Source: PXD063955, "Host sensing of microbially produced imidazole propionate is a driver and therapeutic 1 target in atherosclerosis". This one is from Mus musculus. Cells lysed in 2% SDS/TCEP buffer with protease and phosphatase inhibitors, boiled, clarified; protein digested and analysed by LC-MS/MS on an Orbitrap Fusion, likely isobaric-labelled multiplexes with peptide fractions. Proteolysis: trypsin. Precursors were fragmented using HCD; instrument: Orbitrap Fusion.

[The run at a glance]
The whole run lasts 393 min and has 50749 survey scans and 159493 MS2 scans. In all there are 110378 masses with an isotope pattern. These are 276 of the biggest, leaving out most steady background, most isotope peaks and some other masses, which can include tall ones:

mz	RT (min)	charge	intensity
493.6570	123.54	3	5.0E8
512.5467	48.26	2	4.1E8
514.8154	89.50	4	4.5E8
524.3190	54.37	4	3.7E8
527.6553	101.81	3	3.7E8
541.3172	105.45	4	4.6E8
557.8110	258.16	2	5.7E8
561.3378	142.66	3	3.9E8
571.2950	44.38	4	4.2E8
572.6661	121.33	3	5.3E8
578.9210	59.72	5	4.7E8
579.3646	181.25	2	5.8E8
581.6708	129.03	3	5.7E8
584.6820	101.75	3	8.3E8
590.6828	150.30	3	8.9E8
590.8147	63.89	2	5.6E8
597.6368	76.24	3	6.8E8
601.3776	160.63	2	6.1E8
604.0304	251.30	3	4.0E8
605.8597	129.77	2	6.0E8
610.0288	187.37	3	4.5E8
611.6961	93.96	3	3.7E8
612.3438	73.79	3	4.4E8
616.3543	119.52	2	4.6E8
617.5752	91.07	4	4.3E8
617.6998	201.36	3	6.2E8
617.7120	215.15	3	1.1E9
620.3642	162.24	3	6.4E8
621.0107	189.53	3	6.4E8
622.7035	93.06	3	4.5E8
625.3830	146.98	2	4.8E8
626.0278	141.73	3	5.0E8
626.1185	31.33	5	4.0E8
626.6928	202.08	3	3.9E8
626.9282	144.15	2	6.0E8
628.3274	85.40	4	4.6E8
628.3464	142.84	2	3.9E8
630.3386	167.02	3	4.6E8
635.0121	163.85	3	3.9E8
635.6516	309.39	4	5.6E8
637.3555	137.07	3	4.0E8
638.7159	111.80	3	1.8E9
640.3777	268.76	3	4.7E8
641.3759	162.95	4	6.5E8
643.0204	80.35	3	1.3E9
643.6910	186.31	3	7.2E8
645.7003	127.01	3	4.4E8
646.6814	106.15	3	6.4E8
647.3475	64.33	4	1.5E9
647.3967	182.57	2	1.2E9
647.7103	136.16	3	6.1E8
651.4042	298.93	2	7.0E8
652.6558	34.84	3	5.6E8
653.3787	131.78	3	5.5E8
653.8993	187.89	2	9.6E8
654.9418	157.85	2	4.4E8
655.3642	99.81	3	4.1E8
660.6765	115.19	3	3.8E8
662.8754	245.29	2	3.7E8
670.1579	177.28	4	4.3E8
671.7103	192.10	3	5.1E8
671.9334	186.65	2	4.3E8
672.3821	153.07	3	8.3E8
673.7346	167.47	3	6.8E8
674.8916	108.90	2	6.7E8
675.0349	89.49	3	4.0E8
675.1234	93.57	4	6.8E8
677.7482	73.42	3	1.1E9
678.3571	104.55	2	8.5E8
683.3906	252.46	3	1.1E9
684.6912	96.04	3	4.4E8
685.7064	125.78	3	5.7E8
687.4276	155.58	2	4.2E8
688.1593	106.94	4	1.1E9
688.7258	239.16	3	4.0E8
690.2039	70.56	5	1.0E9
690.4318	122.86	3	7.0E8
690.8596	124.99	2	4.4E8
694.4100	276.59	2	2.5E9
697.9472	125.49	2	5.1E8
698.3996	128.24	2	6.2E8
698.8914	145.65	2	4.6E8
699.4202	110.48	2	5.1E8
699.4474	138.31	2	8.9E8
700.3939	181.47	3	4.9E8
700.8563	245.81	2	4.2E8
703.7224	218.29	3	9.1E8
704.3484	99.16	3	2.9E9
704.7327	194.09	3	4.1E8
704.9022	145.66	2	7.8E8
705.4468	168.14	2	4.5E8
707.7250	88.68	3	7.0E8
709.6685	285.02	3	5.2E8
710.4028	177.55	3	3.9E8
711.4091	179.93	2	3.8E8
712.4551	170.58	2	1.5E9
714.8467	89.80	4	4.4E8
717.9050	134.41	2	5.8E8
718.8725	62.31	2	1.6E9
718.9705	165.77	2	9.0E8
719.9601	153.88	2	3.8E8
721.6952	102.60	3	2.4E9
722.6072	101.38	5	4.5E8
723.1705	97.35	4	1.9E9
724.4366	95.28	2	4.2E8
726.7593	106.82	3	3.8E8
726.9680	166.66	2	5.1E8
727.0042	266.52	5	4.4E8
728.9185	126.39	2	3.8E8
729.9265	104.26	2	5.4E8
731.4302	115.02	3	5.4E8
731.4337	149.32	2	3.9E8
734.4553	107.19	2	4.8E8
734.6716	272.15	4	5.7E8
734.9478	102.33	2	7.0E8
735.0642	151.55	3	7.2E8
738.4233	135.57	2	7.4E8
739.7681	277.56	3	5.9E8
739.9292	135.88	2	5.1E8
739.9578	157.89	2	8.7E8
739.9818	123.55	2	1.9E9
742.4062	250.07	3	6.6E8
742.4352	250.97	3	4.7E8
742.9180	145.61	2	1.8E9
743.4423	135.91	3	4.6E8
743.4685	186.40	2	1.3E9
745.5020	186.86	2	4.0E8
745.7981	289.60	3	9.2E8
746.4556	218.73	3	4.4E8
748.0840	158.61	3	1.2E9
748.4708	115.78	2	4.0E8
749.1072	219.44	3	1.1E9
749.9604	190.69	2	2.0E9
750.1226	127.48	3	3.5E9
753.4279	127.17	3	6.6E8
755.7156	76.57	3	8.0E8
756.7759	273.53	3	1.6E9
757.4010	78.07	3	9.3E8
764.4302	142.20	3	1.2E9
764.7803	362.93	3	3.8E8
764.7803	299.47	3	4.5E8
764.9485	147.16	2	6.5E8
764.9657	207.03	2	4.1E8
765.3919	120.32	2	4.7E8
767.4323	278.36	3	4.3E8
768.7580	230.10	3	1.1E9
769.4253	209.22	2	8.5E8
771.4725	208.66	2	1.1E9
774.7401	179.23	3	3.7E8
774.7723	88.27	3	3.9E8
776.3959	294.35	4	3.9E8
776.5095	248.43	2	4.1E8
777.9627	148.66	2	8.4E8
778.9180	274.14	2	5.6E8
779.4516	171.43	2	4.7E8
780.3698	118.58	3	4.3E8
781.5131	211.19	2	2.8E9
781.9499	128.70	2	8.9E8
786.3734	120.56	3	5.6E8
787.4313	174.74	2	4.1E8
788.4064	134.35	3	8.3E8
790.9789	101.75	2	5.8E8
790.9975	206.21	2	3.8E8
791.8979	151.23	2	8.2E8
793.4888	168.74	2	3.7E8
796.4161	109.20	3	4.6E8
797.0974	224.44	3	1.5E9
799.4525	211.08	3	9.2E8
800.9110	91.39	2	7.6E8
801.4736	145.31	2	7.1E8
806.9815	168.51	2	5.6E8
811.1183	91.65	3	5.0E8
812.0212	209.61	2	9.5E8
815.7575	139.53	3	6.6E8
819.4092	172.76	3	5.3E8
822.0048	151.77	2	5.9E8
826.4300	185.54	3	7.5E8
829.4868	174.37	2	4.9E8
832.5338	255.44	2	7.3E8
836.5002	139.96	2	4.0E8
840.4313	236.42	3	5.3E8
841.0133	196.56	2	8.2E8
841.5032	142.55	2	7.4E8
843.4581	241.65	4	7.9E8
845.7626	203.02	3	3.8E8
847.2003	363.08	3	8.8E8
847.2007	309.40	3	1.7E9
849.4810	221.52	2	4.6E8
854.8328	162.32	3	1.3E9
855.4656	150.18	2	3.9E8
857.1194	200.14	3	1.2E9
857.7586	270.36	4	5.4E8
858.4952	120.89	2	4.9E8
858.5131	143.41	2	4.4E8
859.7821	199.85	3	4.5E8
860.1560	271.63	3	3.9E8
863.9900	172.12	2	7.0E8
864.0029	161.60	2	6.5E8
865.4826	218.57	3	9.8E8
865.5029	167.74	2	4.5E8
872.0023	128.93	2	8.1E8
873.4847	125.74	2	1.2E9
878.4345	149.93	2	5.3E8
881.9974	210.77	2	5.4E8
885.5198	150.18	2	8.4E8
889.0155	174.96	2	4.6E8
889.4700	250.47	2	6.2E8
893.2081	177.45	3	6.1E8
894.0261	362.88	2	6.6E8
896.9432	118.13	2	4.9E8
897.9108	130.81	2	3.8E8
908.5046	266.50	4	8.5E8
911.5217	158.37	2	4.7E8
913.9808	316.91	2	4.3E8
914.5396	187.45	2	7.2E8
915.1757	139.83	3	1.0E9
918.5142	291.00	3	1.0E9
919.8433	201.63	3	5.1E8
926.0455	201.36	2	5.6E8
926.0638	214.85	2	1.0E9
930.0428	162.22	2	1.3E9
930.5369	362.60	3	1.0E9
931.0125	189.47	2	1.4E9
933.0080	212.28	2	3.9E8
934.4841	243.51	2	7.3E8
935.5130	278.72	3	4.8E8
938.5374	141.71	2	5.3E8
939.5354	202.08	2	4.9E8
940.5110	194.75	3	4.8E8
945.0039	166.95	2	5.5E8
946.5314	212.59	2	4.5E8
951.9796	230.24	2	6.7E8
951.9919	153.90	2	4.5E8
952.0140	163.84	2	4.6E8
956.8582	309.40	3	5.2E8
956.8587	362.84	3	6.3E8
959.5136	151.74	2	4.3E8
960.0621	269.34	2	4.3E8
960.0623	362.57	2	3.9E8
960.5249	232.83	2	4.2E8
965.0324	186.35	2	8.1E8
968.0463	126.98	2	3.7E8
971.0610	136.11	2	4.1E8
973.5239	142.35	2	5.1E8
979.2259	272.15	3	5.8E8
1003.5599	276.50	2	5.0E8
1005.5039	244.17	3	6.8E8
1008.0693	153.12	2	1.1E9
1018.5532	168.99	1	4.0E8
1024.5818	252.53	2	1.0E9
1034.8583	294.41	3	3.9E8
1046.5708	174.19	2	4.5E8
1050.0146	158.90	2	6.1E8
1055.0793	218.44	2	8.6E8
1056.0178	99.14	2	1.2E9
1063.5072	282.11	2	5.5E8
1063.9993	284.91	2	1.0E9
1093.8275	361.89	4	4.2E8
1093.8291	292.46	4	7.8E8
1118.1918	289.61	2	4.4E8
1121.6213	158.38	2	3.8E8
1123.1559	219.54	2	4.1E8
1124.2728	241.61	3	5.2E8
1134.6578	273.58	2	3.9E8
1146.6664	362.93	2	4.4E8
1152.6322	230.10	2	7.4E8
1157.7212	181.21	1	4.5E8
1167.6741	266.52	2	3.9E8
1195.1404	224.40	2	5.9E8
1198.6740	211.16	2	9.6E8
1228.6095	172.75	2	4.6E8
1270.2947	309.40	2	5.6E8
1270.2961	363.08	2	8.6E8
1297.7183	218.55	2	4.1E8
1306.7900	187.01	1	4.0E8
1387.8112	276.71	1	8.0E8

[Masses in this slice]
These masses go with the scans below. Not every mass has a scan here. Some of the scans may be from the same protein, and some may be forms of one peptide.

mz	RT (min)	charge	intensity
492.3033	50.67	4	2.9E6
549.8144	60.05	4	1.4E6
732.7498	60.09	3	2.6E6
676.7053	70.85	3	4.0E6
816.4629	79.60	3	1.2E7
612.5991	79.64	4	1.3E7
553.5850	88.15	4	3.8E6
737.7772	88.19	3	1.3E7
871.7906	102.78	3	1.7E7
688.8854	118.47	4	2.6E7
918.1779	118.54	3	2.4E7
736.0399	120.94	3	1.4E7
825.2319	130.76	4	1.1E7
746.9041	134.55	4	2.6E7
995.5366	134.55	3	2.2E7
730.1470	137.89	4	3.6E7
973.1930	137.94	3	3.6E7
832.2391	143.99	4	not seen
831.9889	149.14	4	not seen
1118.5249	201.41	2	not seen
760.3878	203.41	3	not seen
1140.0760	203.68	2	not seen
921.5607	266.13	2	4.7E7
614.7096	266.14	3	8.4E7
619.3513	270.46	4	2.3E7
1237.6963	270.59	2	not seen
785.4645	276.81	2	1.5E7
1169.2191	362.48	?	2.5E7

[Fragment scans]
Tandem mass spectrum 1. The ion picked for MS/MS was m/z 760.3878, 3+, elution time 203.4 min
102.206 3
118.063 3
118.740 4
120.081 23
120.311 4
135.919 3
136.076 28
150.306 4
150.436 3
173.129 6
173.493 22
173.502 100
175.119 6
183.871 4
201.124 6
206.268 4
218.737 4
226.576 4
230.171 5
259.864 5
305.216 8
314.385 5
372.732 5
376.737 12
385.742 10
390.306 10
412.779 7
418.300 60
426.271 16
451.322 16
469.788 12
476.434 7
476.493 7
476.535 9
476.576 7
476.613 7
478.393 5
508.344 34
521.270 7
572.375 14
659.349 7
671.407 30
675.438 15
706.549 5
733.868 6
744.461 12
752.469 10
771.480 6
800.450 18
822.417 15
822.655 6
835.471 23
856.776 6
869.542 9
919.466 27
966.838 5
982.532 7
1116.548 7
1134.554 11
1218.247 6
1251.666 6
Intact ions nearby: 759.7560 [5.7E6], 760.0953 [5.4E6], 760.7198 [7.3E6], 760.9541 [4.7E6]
Assigned peaks: b(1) (418.30) | Imm-Y (136.08) | y(8) (919.47) | Imm-F (120.08) | b(5) (835.47) | b(4) (675.44) | y(7) (822.42) | y(11) (1134.55) | a(1) (390.31) | intact tag (305.22) | y(6) (659.35) | y(11)-H2O (1116.55) | b(6) (982.53) | y(1) (175.12)
Peptide call: (+304.21)-LSVAC(+57.02)FYGGTPYGGQIER
Match probability: 99%
Probable second peptide in the scan: (+304.21)-LPGPTVSASYSLEYGK(+304.21) (3+, m/z 759.76): y(1) (451.32) | y(2) (508.34) | b(3) (572.38) | y(3) (671.41) | y(4) (800.45) | b(6) (869.54)

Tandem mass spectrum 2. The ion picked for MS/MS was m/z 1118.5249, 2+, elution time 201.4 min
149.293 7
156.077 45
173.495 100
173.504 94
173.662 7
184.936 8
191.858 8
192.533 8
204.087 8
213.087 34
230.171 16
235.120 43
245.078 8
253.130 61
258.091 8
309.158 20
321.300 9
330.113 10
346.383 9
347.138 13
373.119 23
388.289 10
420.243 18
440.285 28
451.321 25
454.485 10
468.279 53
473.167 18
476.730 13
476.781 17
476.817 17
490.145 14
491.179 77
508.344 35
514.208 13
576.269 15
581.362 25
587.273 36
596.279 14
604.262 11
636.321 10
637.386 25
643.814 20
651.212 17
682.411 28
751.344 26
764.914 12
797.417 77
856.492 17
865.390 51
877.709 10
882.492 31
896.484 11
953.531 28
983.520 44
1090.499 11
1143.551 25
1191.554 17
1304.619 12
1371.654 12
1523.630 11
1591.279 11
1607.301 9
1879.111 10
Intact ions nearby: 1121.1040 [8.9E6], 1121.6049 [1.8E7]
Assigned peaks: y(2) (253.13) | b(5) (865.39) | y(1) (156.08) | y(2)-H2O (235.12) | b(4) (751.34) | b(1) (420.24) | b(8) (1191.55) | y(4) (514.21) | b(9) (1304.62) | b(7) (1090.50) | b(3) (636.32)
Peptide call: (+304.21)-DSEDNPQTLLFSATC(+57.02)PH
Match probability: 99%

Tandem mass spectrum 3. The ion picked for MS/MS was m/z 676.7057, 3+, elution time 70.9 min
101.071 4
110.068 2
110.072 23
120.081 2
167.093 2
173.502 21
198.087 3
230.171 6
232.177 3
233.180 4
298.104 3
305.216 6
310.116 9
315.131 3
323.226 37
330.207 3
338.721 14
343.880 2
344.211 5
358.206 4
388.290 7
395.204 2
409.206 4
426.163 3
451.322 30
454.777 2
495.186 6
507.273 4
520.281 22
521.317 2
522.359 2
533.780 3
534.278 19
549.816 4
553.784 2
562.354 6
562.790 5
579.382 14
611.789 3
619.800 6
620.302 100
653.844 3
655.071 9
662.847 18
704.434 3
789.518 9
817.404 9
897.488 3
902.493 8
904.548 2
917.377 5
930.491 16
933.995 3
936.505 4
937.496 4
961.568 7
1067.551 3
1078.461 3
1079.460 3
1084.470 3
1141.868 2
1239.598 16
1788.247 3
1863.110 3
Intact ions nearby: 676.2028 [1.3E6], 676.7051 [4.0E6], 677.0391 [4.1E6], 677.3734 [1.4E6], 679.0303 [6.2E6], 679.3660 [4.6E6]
Assigned peaks: b(9)^2+ (620.30) | y(1) (451.32) | Imm-H (110.07) | b(7)^2+ (534.28) | b(9) (1239.60) | b(6) (930.49) | y(3)^2+ (338.72) | y(2) (579.38) | b(5) (817.40) | int. HGD (310.12) | y(4) (789.52) | a(6) (902.49) | y(6) (961.57) | intact tag (305.22) | y(2)-NH3 (562.35) | b(8)^2+ (562.79) | Imm-Q (101.07) | y(7)^2+ (549.82) | y(3)-NH3^2+ (330.21) | int. DAQ (315.13) | b(7) (1067.55) | b(9)-NH3^2+ (611.79) | y(5) (904.55) | b(8)-H2O^2+ (553.78) | int. SLHG (395.20)
Peptide call: (+304.21)-Q(-17.03)DAQSLHGDIPQK(+304.21)
Match probability: 35%
Alternatives: (+304.21)-QDAQ(-17.03)SLHGDIPQK(+304.21) (35%)
The doubt is over which residue is modified.

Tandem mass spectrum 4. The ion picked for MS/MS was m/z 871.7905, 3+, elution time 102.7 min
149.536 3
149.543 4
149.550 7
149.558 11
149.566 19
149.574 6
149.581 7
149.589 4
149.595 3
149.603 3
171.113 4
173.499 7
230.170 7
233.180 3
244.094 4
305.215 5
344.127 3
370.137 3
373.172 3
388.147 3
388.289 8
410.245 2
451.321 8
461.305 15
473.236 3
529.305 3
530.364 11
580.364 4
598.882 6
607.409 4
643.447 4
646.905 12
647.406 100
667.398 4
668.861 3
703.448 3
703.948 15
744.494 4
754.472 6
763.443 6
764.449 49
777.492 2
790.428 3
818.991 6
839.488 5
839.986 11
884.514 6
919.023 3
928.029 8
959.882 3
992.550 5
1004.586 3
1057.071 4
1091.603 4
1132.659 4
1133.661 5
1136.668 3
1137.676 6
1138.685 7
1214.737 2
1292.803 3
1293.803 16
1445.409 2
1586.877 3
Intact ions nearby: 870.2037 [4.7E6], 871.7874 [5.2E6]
Assigned peaks: y(6)^2+ (647.41) | y(4) (764.45) | y(6) (1293.80) | y(7)^2+ (703.95) | int. PK(+304.21) (530.36) | y(1) (451.32) | y(11)^2+ (928.03) | y(5)^2+ (598.88) | y(9)^2+ (818.99) | y(8)^2+ (754.47) | y(10)^2+ (884.51) | intact tag (305.22) | y(12)^2+ (992.55) | y(13)^2+ (1057.07) | int. TLPK(+304.21) (744.49) | int. LPK(+304.21) (643.45) | y(3) (667.40) | y(2) (580.36) | int. DGA (244.09) | b(2) (171.11) | b(4) (373.17) | y(11)-H2O^2+ (919.02)
Peptide call: LGSDGAEESMETLPK(+304.21)PSEK(+304.21)
Match probability: 99%

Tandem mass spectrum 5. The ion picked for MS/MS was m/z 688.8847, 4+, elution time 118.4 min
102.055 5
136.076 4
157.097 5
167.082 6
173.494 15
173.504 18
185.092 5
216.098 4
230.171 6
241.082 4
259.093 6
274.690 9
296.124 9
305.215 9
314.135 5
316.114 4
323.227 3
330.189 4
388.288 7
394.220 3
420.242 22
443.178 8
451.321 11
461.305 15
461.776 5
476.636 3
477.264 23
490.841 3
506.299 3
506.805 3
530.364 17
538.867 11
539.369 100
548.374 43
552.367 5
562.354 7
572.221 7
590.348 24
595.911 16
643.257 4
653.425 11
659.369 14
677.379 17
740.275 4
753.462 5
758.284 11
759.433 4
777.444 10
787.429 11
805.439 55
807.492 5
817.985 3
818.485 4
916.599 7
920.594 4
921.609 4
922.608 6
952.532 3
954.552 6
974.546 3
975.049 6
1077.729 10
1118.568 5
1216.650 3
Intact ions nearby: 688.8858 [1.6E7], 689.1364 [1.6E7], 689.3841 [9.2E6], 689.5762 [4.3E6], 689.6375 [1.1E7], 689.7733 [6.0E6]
Assigned peaks: y(4)^2+ (539.37) | b(5) (805.44) | y(2) (548.37) | b(3) (590.35) | b(2) (477.26) | b(1) (420.24) | y(2)-H2O (530.36) | b(4) (677.38) | y(5)^2+ (595.91) | b(4)-H2O (659.37) | y(6)^2+ (653.43) | b(5)-H2O (787.43) | y(1) (451.32) | a(5) (777.44) | y(4) (1077.73) | int. PSE-H2O (296.12) | intact tag (305.22) | y(2)^2+ (274.69) | int. PSEE (443.18) | int. PSEEE (572.22) | a(3) (562.35) | int. EE (259.09) | int. PS-H2O (167.08) | y(12)^2+ isotope (975.05) | int. PS-CO (157.10) | Imm-E (102.06) | b(8) (1118.57) | int. PS (185.09) | y(8)^2+ (753.46) | int. PSE (314.14) | y(15)^3+ (759.43) | int. EAD (316.11) | int. PSEEEA (643.26) | y(9)^2+ isotope (818.49) | int. SQ (216.10) | int. EE-H2O (241.08) | y(3)^2+ (490.84) | y(9)^2+ (817.99) | y(12)^2+ (974.55)
Peptide call: (+304.21)-N(+0.98)GLSQPSEEEADIPK(+304.21)PK(+304.21)
Match probability: 99%

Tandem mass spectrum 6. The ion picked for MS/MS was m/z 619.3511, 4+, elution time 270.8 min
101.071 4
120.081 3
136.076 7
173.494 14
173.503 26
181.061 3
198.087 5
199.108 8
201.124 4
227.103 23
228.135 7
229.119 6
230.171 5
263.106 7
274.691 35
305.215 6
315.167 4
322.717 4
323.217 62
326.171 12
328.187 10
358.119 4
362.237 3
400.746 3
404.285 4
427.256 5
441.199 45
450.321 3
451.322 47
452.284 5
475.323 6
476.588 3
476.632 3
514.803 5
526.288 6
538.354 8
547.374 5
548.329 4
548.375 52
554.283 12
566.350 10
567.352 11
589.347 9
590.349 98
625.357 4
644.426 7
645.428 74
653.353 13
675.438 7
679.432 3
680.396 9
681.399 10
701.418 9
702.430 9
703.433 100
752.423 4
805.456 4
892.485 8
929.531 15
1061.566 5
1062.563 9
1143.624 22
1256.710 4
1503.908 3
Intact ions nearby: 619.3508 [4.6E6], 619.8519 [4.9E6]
Assigned peaks: b(4) (703.43) | b(3) (590.35) | y(3) (645.43) | y(3)^2+ (323.22) | y(2) (548.38) | y(1) (451.32) | int. PEVD (441.20) | y(2)^2+ (274.69) | int. PE (227.10) | b(8) (1143.62) | b(6) (929.53) | int. PEVDLV (653.35) | int. PEVDL (554.28) | int. DIP (326.17) | int. VDL (328.19) | int. PE-CO (199.11) | y(5) (892.49) | int. VQ (228.14) | a(4) (675.44) | int. LD (229.12) | b(2) (475.32) | intact tag (305.22) | int. VDLV (427.26) | int. VQS (315.17) | Imm-Q (101.07) | b(9) (1256.71) | int. LD-CO (201.12) | y(4) (805.46) | b(1) (362.24)
Peptide call: (+304.21)-GLDIPEVDLVVQSC(+57.02)PPK(+304.21)
Match probability: 99%

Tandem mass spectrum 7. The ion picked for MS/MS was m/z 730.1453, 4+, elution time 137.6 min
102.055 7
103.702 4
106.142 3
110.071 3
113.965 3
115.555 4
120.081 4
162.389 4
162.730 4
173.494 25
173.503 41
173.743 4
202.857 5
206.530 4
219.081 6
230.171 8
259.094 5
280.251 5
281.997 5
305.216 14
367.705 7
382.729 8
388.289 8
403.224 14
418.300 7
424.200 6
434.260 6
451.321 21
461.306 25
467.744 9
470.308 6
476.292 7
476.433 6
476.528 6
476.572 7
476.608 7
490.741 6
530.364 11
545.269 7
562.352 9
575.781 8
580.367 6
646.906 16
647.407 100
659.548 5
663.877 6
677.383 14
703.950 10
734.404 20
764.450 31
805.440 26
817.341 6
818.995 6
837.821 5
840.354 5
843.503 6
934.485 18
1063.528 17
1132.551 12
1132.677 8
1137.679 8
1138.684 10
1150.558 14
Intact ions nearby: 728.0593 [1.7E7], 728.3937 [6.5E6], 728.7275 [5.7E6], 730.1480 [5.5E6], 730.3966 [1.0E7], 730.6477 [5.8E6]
Relative to scan 4, the neutral mass is about 304.20 Da heavier. Recurring here: scan 4's y(1), y(2), y(4), y(6)^2+, y(7)^2+ and y(9)^2+. Shifted by that mass: scan 4's b(4) to 677.38.
Assigned peaks: y(6)^2+ (647.41) | y(4) (764.45) | b(6) (805.44) | y(1) (451.32) | b(5) (734.40) | b(7) (934.49) | b(8) (1063.53) | b(4) (677.38) | b(9) (1150.56) | intact tag (305.22) | b(9)-H2O (1132.55) | int. PK(+304.21) (530.36) | y(7)^2+ (703.95) | b(3) (562.35) | y(4)^2+ (382.73) | b(1) (418.30) | Imm-E (102.06) | y(9)^2+ (819.00) | y(2) (580.37) | int. SM (219.08) | int. EE (259.09)
Peptide call: (+304.21)-LGSDGAEESMETLPK(+304.21)PSEK(+304.21)
Match probability: 99%

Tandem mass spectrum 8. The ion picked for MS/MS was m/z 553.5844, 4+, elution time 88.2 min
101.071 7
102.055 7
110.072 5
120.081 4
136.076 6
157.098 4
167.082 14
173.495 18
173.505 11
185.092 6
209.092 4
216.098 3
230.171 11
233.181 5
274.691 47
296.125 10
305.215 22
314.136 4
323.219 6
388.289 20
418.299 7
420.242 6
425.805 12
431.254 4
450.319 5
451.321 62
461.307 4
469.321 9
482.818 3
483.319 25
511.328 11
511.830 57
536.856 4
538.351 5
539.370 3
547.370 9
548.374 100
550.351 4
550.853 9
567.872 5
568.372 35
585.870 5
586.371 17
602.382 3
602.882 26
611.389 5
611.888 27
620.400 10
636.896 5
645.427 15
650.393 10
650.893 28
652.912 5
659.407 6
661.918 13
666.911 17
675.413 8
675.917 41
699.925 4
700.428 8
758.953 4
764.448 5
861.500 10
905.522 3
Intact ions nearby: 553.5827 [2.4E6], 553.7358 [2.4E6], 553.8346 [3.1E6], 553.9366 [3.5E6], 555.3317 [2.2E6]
Assigned peaks: y(2) (548.37) | y(1) (451.32) | b(4)^2+ (511.83) | y(2)^2+ (274.69) | b(7)^2+ (675.92) | b(5)^2+ (568.37) | b(6)^2+ (611.89) | b(6)-H2O^2+ (602.88) | b(3)^2+ (483.32) | intact tag (305.22) | b(7)-H2O^2+ (666.91) | int. PS-H2O (167.08) | b(2)^2+ (425.81) | int. PSE-H2O (296.13) | y(5) (861.50) | Imm-E (102.06) | b(1) (418.30) | Imm-Q (101.07) | y(3)-H2O (659.41) | int. PS (185.09) | y(4) (764.45) | y(5)^2+ (431.25) | int. PS-CO (157.10) | b(9)-H2O^2+ (758.95) | int. PSE (314.14) | int. SQ (216.10)
Peptide call: (+304.21)-LK(+304.21)DGLSQPSEPK(+304.21)
Match probability: 99%

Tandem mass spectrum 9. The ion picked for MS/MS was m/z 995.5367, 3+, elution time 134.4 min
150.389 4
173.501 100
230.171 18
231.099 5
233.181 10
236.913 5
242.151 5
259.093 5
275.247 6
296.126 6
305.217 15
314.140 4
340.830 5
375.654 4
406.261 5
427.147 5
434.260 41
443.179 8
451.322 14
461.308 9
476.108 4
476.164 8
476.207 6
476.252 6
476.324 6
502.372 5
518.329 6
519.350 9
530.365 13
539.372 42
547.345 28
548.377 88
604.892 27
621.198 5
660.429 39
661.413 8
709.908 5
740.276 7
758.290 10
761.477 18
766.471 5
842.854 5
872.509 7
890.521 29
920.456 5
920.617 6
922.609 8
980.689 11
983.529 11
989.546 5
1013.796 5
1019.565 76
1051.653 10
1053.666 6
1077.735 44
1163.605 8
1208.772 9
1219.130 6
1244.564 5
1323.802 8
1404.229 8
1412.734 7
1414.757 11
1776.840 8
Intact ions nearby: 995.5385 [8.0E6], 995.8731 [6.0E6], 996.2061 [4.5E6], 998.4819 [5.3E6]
Assigned peaks: y(2) (548.38) | b(6) (1019.57) | y(4) (1077.74) | y(4)^2+ (539.37) | b(1) (434.26) | b(3) (660.43) | b(5) (890.52) | b(2) (547.35) | y(5)^2+ (604.89) | b(4) (761.48) | intact tag (305.22) | y(1) (451.32) | y(2)-H2O (530.37) | y(3) (980.69) | y(12)^2+ (983.53) | y(5) (1208.77) | a(2) (519.35) | int. EEPS (443.18) | b(13) (1776.84) | y(6) (1323.80) | b(5)-H2O (872.51) | b(16)^2+ (1219.13) | a(1) (406.26) | parent-H2O^3+ (989.55) | int. TE (231.10) | int. EE (259.09)
Peptide call: (+304.21)-EIITEEPSEEEADMPK(+304.21)PK(+304.21)
Match probability: 99%

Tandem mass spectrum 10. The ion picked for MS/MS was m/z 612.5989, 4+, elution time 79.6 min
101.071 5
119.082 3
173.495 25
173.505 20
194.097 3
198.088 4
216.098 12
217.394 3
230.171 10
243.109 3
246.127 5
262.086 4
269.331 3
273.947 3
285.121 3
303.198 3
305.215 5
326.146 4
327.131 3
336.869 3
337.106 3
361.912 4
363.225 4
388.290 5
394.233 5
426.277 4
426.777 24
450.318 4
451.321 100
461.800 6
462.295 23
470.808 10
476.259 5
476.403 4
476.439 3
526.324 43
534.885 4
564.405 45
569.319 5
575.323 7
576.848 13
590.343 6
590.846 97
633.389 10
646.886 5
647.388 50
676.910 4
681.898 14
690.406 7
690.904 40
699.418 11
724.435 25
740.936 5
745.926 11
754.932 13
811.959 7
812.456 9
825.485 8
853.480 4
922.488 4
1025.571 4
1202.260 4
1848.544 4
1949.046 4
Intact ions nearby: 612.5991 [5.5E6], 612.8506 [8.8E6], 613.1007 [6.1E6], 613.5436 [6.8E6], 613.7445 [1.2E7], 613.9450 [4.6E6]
Assigned peaks: y(1) (451.32) | b(5)^2+ (590.85) | b(6)^2+ (647.39) | y(2) (564.41) | b(4)^2+ (526.32) | b(7)^2+ (690.90) | y(3) (724.44) | b(2)^2+ (426.78) | b(3)^2+ (462.30) | b(7)-H2O^2+ (681.90) | b(8)^2+ (754.93) | int. SQ (216.10) | b(8)-H2O^2+ (745.93) | b(9)^2+ isotope (812.46) | y(4) (825.49) | b(9)^2+ (811.96) | Imm-Q (101.07) | intact tag (305.22) | b(10)-H2O^2+ (853.48) | int. SQ-H2O (198.09) | int. TC(+57.02) (262.09) | int. QN (243.11)
Peptide call: (+304.21)-K(+304.21)DAQELSQNTC(+57.02)IK(+304.21)
Match probability: 99%

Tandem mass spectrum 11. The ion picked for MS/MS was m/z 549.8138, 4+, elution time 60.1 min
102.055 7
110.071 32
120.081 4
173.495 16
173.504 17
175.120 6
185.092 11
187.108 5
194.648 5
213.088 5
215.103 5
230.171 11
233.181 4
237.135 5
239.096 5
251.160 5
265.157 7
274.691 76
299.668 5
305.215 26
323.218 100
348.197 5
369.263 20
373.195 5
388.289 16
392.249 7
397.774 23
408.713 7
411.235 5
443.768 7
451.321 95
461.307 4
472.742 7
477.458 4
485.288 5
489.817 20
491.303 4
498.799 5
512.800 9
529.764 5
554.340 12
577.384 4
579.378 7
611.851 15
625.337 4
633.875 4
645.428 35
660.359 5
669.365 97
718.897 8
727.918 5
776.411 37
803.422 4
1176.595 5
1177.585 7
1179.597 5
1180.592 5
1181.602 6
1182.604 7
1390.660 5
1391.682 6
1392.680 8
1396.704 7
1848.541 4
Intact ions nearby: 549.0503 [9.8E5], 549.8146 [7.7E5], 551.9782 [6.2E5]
Assigned peaks: y(3)^2+ (323.22) | b(7)^2+ (669.37) | y(1) (451.32) | y(2)^2+ (274.69) | b(9)^2+ (776.41) | y(3) (645.43) | intact tag (305.22) | b(2)^2+ (397.77) | b(4)^2+ (489.82) | b(1)^2+ (369.26) | b(6)^2+ (611.85) | b(5)^2+ (554.34) | int. PS (185.09) | b(8)^2+ (718.90) | Imm-E (102.06) | int. DP (213.09) | b(7)-H2O^2+ (660.36) | int. DV-CO (187.11) | int. DV (215.10)
Peptide call: (+304.21)-K(+304.21)GPSEDDVDPPK(+304.21)
Match probability: 99%

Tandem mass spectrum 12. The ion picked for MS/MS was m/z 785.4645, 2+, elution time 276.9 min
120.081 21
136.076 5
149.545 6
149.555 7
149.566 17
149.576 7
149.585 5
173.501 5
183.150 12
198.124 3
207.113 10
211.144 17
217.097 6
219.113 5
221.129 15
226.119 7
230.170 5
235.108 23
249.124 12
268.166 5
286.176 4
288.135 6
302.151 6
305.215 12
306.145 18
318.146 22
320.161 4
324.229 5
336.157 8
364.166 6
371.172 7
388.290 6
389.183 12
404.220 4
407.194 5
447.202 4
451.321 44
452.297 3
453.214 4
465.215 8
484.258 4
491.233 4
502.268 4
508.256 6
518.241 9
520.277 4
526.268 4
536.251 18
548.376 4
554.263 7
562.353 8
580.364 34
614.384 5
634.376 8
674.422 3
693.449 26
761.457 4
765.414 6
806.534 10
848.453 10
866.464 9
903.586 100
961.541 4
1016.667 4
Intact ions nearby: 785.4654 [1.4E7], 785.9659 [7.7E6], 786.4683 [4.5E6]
Assigned peaks: y(5) (903.59) | y(1) (451.32) | y(2) (580.36) | y(3) (693.45) | int. FS (235.11) | b(3)-H2O (318.15) | Imm-F (120.08) | int. SFA (306.15) | b(5)-H2O (536.25) | int. IP (211.14) | a(2) (221.13) | intact tag (305.22) | b(2) (249.12) | int. IP-CO (183.15) | y(4) (806.53) | int. FS-CO (207.11) | b(3) (336.16) | b(4)-H2O (465.22) | y(2)-H2O (562.35) | b(5) (554.26) | int. SFA-H2O (288.14) | int. FS-H2O (217.10) | int. FA (219.11) | int. IPL (324.23) | int. FSFA (453.21) | y(6) (1016.67) | a(5) (526.27) | y(5)^2+ (452.30)
Peptide call: TFSFAIPLIEK(+304.21)
Match probability: 99%

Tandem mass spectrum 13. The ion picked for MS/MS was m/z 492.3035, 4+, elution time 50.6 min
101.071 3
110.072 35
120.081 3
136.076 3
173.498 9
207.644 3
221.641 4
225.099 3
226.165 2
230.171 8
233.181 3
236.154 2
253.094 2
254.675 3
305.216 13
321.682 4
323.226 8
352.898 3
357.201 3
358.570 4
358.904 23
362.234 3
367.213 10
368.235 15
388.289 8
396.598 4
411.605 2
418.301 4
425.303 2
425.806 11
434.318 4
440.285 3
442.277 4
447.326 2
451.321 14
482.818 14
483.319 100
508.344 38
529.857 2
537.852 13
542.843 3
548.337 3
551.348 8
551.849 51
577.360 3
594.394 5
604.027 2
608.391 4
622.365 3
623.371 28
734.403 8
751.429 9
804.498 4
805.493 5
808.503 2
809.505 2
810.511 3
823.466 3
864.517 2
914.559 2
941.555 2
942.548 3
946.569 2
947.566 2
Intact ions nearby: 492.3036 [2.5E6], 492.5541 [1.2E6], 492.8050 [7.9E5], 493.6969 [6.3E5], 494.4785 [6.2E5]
Assigned peaks: b(3)^2+ (483.32) | b(4)^2+ (551.85) | y(2) (508.34) | Imm-H (110.07) | y(3) (623.37) | b(4)^3+ (368.24) | y(1) (451.32) | intact tag (305.22) | b(2)^2+ (425.81) | y(4) (751.43) | y(4)-NH3 (734.40) | b(1) (418.30) | b(5)^2+ (608.39) | int. K(+304.21)D (548.34) | y(2)^2+ (254.68) | b(4)-H2O^2+ (542.84) | Imm-Q (101.07) | int. DH-CO (225.10) | y(1)^2+ (226.17) | y(5) (864.52) | int. DH (253.09)
Peptide call: (+304.21)-IK(+304.21)DHLQN(+0.98)GK(+304.21)
Match probability: 99%

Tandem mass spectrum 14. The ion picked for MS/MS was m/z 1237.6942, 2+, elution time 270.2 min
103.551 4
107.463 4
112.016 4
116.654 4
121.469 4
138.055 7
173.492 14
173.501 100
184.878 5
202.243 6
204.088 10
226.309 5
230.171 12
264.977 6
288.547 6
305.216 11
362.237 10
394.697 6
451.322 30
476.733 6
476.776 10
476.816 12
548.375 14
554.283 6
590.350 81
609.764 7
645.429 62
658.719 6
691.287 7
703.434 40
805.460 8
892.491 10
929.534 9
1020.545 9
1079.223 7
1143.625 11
Same neutral mass as scan 6, at another charge. The peaks in common include scan 6's b(4), b(6), b(8), y(1), y(2), y(3), y(4) and y(5).
Assigned peaks: b(3) (590.35) | y(3) (645.43) | b(4) (703.43) | y(1) (451.32) | y(2) (548.38) | intact tag (305.22) | b(8) (1143.63) | b(1) (362.24) | y(5) (892.49) | b(6) (929.53) | y(6) (1020.55) | y(4) (805.46) | int. PEVDL (554.28)
Peptide call: (+304.21)-GLDIPEVDLVVQSC(+57.02)PPK(+304.21)
Match probability: 99%

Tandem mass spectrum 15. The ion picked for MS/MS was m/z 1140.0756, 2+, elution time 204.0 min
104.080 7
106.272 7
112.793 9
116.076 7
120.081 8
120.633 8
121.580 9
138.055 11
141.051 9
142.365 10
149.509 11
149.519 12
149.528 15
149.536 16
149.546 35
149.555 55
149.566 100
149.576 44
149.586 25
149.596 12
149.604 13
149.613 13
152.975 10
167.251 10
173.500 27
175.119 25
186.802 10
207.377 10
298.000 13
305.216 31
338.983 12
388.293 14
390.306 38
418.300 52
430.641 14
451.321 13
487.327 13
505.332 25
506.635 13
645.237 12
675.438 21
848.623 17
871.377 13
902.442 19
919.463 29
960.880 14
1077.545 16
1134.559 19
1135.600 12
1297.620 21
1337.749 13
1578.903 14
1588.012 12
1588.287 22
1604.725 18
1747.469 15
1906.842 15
The same neutral mass as scan 1, in a different charge state. The peaks in common include scan 1's b(1), b(4), y(1), y(8) and y(11).
Assigned peaks: b(1) (418.30) | a(1) (390.31) | intact tag (305.22) | y(8) (919.46) | y(1) (175.12) | b(2) (505.33) | y(12) (1297.62) | b(4) (675.44) | y(8)-NH3 (902.44) | y(11) (1134.56) | y(14) (1604.73) | y(10) (1077.55) | b(2)-H2O (487.33) | Imm-F (120.08)
Peptide call: (+304.21)-LSVAC(+57.02)FYGGTPYGGQIER
Match probability: 90%

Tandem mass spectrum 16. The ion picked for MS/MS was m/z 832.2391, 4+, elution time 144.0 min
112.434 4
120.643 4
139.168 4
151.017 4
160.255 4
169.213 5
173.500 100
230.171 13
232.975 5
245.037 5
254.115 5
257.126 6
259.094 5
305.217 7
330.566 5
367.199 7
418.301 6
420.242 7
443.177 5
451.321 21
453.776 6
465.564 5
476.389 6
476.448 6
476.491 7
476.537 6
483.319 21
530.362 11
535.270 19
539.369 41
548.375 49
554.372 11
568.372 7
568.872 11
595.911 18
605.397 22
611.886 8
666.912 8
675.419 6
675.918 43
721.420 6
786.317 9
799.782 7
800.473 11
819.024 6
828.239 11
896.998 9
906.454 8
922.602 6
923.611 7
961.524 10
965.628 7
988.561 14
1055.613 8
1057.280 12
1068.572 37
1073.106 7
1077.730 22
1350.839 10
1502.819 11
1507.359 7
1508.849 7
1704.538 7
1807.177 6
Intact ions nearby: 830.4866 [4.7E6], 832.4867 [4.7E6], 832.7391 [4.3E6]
Assigned peaks: y(2) (548.38) | b(7)^2+ (675.92) | y(4)^2+ (539.37) | b(14)^2+ (1068.57) | y(4) (1077.73) | y(1) (451.32) | b(3)^2+ (483.32) | y(5)^2+ (595.91) | y(12)^2+ (988.56) | y(2)-H2O (530.36) | b(12)^2+ (961.52) | b(7) (1350.84) | b(11)^2+ (897.00) | b(7)-H2O^2+ (666.91) | b(6)^2+ (611.89) | b(5)^2+ (568.37) | intact tag (305.22) | b(3) (965.63) | b(1) (418.30) | int. PSEE (443.18) | int. EE (259.09)
Peptide call: (+304.21)-LK(+304.21)N(+0.98)GLSQPSEEEVDIPK(+304.21)PK(+304.21)
Match probability: 99%

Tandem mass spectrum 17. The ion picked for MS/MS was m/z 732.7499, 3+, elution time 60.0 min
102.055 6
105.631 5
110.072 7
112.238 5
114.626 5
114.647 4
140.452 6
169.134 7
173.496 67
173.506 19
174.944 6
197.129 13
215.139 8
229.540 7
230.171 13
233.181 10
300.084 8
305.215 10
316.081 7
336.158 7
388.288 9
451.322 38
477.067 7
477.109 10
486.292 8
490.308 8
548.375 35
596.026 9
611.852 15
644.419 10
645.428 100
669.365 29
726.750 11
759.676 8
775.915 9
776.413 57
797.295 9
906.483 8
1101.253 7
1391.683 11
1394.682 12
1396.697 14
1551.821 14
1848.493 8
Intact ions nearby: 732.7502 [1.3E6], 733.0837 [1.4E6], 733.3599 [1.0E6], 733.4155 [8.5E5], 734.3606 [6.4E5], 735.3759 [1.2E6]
The same neutral mass as scan 11, at another charge and at about the same time. Shared peaks include that scan's b(6)^2+, b(7)^2+, b(9)^2+, y(1) and y(3).
Assigned peaks: y(3) (645.43) | b(9)^2+ (776.41) | y(1) (451.32) | y(2) (548.38) | b(7)^2+ (669.37) | b(6)^2+ (611.85) | b(9) (1551.82) | parent-H2O^3+ (726.75) | intact tag (305.22) | Imm-E (102.06)
Peptide call: (+304.21)-K(+304.21)GPSEDDVDPPK(+304.21)
Match probability: 90%

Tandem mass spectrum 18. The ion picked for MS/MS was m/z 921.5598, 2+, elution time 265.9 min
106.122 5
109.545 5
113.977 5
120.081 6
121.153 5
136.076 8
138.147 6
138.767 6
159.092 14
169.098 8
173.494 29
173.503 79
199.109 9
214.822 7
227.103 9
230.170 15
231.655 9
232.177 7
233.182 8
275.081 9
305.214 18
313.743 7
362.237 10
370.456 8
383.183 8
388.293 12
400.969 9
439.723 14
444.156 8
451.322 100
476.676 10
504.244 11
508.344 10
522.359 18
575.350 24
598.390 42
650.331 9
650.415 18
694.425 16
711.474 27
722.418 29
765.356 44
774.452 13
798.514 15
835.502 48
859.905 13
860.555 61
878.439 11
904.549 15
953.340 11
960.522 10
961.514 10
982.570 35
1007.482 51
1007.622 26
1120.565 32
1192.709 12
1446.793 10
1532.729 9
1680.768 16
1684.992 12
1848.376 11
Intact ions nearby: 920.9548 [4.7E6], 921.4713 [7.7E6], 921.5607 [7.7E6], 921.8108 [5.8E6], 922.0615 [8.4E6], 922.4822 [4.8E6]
Assigned peaks: y(1) (451.32) | y(5) (860.56) | b(5) (835.50) | b(6) (982.57) | b(4) (722.42) | y(6) (1007.62) | b(3) (575.35) | intact tag (305.21) | y(2) (522.36) | y(3) (650.42) | a(4) (694.43) | b(8) (1192.71) | b(1) (362.24) | Imm-F (120.08)
Peptide call: (+304.21)-GVNFLFPIQAK(+304.21)
Match probability: 99%

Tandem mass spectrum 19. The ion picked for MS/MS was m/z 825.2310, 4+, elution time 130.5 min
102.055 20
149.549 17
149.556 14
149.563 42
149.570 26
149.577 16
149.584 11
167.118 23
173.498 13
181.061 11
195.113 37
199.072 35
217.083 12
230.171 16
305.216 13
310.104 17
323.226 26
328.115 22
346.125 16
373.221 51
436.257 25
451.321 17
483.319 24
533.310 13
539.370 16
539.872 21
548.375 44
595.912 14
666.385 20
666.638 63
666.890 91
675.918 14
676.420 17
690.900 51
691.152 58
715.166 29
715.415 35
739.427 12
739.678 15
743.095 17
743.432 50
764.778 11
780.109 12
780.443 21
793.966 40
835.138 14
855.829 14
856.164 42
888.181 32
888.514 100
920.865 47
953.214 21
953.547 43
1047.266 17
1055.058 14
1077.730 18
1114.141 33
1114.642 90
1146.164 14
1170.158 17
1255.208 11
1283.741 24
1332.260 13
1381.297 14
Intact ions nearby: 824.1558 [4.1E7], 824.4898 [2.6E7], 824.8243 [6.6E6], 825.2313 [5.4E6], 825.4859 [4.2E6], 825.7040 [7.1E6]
Compared with scan 5, the neutral mass is about 545.39 Da heavier. The peaks in common include scan 5's y(1), y(2), y(4), y(4)^2+ and y(5)^2+.
Assigned peaks: y(2) (548.38) | b(3)^2+ (483.32) | y(4)^2+ isotope (539.87) | Imm-E (102.06) | y(4) (1077.73) | y(1) (451.32) | b(7)^2+ isotope (676.42) | y(4)^2+ (539.37) | y(5)^2+ (595.91) | b(7)^2+ (675.92) | intact tag (305.22)
Peptide call: (+304.21)-LK(+304.21)N(+0.98)GLSQPSEEEADIPK(+304.21)PK(+304.21)
Match probability: 85%

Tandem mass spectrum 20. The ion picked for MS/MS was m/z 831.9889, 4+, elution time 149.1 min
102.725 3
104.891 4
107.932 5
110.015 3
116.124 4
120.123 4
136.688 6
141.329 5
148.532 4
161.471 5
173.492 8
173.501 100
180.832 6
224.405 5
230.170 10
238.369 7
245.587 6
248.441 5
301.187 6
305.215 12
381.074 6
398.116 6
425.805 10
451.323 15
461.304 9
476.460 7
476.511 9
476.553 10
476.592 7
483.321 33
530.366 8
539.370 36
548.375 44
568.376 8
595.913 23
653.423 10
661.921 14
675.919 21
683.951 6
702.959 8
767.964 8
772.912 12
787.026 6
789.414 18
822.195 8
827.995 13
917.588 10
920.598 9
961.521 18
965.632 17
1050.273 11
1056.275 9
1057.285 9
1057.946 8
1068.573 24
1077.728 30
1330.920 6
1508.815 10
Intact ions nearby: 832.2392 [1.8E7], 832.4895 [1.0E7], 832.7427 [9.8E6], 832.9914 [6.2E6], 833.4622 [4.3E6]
Relative to scan 16, this peptide measures about 1.00 Da lighter. Shared peaks include scan 16's y(1), y(2), y(4), y(4)^2+ and y(5)^2+.
Assigned peaks: y(2) (548.38) | y(4)^2+ (539.37) | y(4) (1077.73) | y(5)^2+ (595.91) | y(1) (451.32) | intact tag (305.22) | y(6)^2+ (653.42) | b(2)^2+ (425.81) | y(7)^2+ (702.96) | y(2)-H2O (530.37)
Peptide call: (+304.21)-LK(+304.21)NGLSQPSEEEVDIPK(+304.21)PK(+304.21)
Match probability: 90%

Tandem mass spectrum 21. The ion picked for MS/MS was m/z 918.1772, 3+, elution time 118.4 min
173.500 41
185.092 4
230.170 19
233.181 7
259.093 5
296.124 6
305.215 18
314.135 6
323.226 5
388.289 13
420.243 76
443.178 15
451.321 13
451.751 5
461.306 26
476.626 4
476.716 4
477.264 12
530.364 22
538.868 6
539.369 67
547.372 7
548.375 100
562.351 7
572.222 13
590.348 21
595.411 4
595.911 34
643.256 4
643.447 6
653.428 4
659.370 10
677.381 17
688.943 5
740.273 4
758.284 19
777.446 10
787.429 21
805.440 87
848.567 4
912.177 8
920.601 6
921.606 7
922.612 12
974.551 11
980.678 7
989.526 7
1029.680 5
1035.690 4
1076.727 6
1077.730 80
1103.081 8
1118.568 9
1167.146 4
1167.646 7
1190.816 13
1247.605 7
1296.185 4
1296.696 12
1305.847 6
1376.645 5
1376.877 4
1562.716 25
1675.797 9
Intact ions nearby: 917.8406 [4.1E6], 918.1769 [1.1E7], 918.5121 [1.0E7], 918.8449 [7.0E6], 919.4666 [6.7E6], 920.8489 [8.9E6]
Same neutral mass as scan 5, in a different charge state and at about the same time. Shared peaks include scan 5's b(8), y(1), y(2), y(4), y(4)^2+, y(5)^2+, y(6)^2+ and y(12)^2+.
Assigned peaks: y(2) (548.38) | b(5) (805.44) | y(4) (1077.73) | b(1) (420.24) | y(4)^2+ (539.37) | y(5)^2+ (595.91) | b(12) (1562.72) | y(2)-H2O (530.36) | b(5)-H2O (787.43) | b(3) (590.35) | intact tag (305.22) | b(4) (677.38) | int. PSEE (443.18) | int. PSEEE (572.22) | y(5) (1190.82) | y(1) (451.32) | b(2) (477.26) | y(12)^2+ (974.55) | b(4)-H2O (659.37) | a(5) (777.45) | b(13) (1675.80) | b(8) (1118.57) | b(15)^2+ (1103.08) | parent-H2O^3+ (912.18) | y(16)^2+ isotope (1167.65) | a(3) (562.35) | b(9) (1247.61) | b(7) (989.53) | y(3) (980.68) | int. IPK(+304.21) (643.45) | int. PSE-H2O (296.12) | y(6) (1305.85) | int. PSE (314.14) | b(10) (1376.65) | int. EE (259.09) | y(7)^2+ (688.94) | int. PS (185.09) | y(6)^2+ (653.43) | y(16)^2+ (1167.15) | int. PSEEEA (643.26) | y(7) (1376.88)
Peptide call: (+304.21)-N(+0.98)GLSQPSEEEADIPK(+304.21)PK(+304.21)
Match probability: 99%

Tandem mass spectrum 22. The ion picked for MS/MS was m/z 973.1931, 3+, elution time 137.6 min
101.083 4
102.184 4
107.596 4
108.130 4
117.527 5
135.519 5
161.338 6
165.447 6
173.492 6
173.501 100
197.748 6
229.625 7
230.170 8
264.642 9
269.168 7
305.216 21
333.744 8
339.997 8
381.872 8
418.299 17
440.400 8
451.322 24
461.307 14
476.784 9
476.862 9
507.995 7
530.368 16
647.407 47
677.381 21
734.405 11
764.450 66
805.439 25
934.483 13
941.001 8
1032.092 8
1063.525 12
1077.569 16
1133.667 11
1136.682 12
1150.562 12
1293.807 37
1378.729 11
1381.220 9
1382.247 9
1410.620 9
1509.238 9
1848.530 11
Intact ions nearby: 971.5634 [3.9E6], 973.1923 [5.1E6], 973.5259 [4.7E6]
Same neutral mass as scan 7, in a different charge state and at about the same time. Shared peaks include that scan's b(5), b(6), b(7), b(8), b(9), y(1), y(4) and y(6)^2+.
Assigned peaks: y(4) (764.45) | y(6)^2+ (647.41) | y(6) (1293.81) | b(6) (805.44) | y(1) (451.32) | b(4) (677.38) | intact tag (305.22) | b(1) (418.30) | int. PK(+304.21) (530.37) | b(15)^2+ (1077.57) | b(7) (934.48) | b(8) (1063.53) | b(9) (1150.56) | b(5) (734.41)
Peptide call: (+304.21)-LGSDGAEESMETLPK(+304.21)PSEK(+304.21)
Match probability: 99%

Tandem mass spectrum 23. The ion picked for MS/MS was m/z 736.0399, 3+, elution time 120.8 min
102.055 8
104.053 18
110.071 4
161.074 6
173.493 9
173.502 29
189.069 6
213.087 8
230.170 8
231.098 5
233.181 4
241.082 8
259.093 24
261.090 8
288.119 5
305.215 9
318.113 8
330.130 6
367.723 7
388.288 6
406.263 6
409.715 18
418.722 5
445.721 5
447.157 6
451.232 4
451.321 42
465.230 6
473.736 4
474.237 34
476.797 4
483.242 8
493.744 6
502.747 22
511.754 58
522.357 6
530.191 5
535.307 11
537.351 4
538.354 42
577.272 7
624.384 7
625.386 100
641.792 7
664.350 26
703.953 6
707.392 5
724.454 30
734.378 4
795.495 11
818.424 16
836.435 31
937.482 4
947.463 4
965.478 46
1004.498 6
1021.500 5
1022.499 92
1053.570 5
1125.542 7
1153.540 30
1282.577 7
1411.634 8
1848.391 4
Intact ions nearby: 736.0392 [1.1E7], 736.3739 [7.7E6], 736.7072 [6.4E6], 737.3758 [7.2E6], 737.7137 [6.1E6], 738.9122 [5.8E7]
Assigned peaks: y(3) (625.39) | b(7) (1022.50) | b(6) (965.48) | y(2) (538.35) | y(1) (451.32) | b(5) (836.44) | b(8) (1153.54) | y(4) (724.45) | b(3) (664.35) | int. EE (259.09) | Imm-M (104.05) | b(5)-H2O (818.42) | y(5) (795.50) | b(2) (535.31) | intact tag (305.22) | int. TE-H2O (213.09) | b(10) (1411.63) | int. EE-H2O (241.08) | Imm-E (102.06) | int. EGM (318.11) | int. ME (261.09) | a(8) (1125.54) | b(9) (1282.58) | int. EGME (447.16) | int. GM-CO (161.07) | b(7)-H2O (1004.50) | int. GM (189.07) | b(1) (406.26) | int. EEA (330.13) | int. TEG (288.12) | y(7) (1053.57) | int. TE (231.10) | a(6) (937.48) | b(6)-H2O (947.46)
Peptide call: (+304.21)-TEEATEGMEEAVSSK(+304.21)
Match probability: 99%

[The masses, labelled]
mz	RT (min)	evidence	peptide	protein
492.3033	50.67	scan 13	(+304.21)-IK(+304.21)DHLQN(+0.98)GK(+304.21)	Ddx21
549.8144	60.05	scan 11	(+304.21)-K(+304.21)GPSEDDVDPPK(+304.21)	Ddx21
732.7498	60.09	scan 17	(+304.21)-K(+304.21)GPSEDDVDPPK(+304.21)	Ddx21
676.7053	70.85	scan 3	(+304.21)-Q(-17.03)DAQSLHGDIPQK(+304.21) (only a guess)	Ddx21, if the peptide is right
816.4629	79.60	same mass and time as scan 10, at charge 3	(+304.21)-K(+304.21)DAQELSQNTC(+57.02)IK(+304.21)	Ddx21
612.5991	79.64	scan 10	(+304.21)-K(+304.21)DAQELSQNTC(+57.02)IK(+304.21)	Ddx21
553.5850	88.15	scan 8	(+304.21)-LK(+304.21)DGLSQPSEPK(+304.21)	Ddx21
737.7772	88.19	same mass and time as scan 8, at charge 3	(+304.21)-LK(+304.21)DGLSQPSEPK(+304.21)	Ddx21
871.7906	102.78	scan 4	LGSDGAEESMETLPK(+304.21)PSEK(+304.21)	Ddx21
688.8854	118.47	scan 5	(+304.21)-N(+0.98)GLSQPSEEEADIPK(+304.21)PK(+304.21)	Ddx21
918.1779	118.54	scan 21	(+304.21)-N(+0.98)GLSQPSEEEADIPK(+304.21)PK(+304.21)	Ddx21
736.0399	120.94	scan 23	(+304.21)-TEEATEGMEEAVSSK(+304.21)	Ddx21
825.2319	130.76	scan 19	(+304.21)-LK(+304.21)N(+0.98)GLSQPSEEEADIPK(+304.21)PK(+304.21)	Ddx21
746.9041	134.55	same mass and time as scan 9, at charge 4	(+304.21)-EIITEEPSEEEADMPK(+304.21)PK(+304.21)	Ddx21
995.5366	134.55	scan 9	(+304.21)-EIITEEPSEEEADMPK(+304.21)PK(+304.21)	Ddx21
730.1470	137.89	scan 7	(+304.21)-LGSDGAEESMETLPK(+304.21)PSEK(+304.21)	Ddx21
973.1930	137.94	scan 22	(+304.21)-LGSDGAEESMETLPK(+304.21)PSEK(+304.21)	Ddx21
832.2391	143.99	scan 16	(+304.21)-LK(+304.21)N(+0.98)GLSQPSEEEVDIPK(+304.21)PK(+304.21)	Ddx21
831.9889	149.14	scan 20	(+304.21)-LK(+304.21)NGLSQPSEEEVDIPK(+304.21)PK(+304.21)	Ddx21
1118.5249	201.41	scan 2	(+304.21)-DSEDNPQTLLFSATC(+57.02)PH	Ddx21
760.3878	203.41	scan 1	(+304.21)-LSVAC(+57.02)FYGGTPYGGQIER	Ddx21
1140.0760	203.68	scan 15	(+304.21)-LSVAC(+57.02)FYGGTPYGGQIER	Ddx21
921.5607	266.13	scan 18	(+304.21)-GVNFLFPIQAK(+304.21)	Ddx21
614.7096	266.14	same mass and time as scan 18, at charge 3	(+304.21)-GVNFLFPIQAK(+304.21)	Ddx21
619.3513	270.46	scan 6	(+304.21)-GLDIPEVDLVVQSC(+57.02)PPK(+304.21)	Ddx21
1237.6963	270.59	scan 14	(+304.21)-GLDIPEVDLVVQSC(+57.02)PPK(+304.21)	Ddx21
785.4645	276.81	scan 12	TFSFAIPLIEK(+304.21)	Ddx21
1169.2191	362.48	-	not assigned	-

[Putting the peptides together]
- Scans 1, 2, 4, 5, 6, 7, 8, 9, 10, 11, 12, 13, 14, 15, 16, 17, 18, 19, 20, 21, 22 and 23: 15 peptides of Nucleolar RNA helicase 2 (Ddx21, Q9JIK5). These scans cover residues 11-29, 40-54, 61-72, 111-128, 147-165, 184-202, 221-232, 277-287, 309-319, 359-376, 391-399, 436-452, 521-533 and 572-588 of its 851 residues. Scan 3 may belong here too.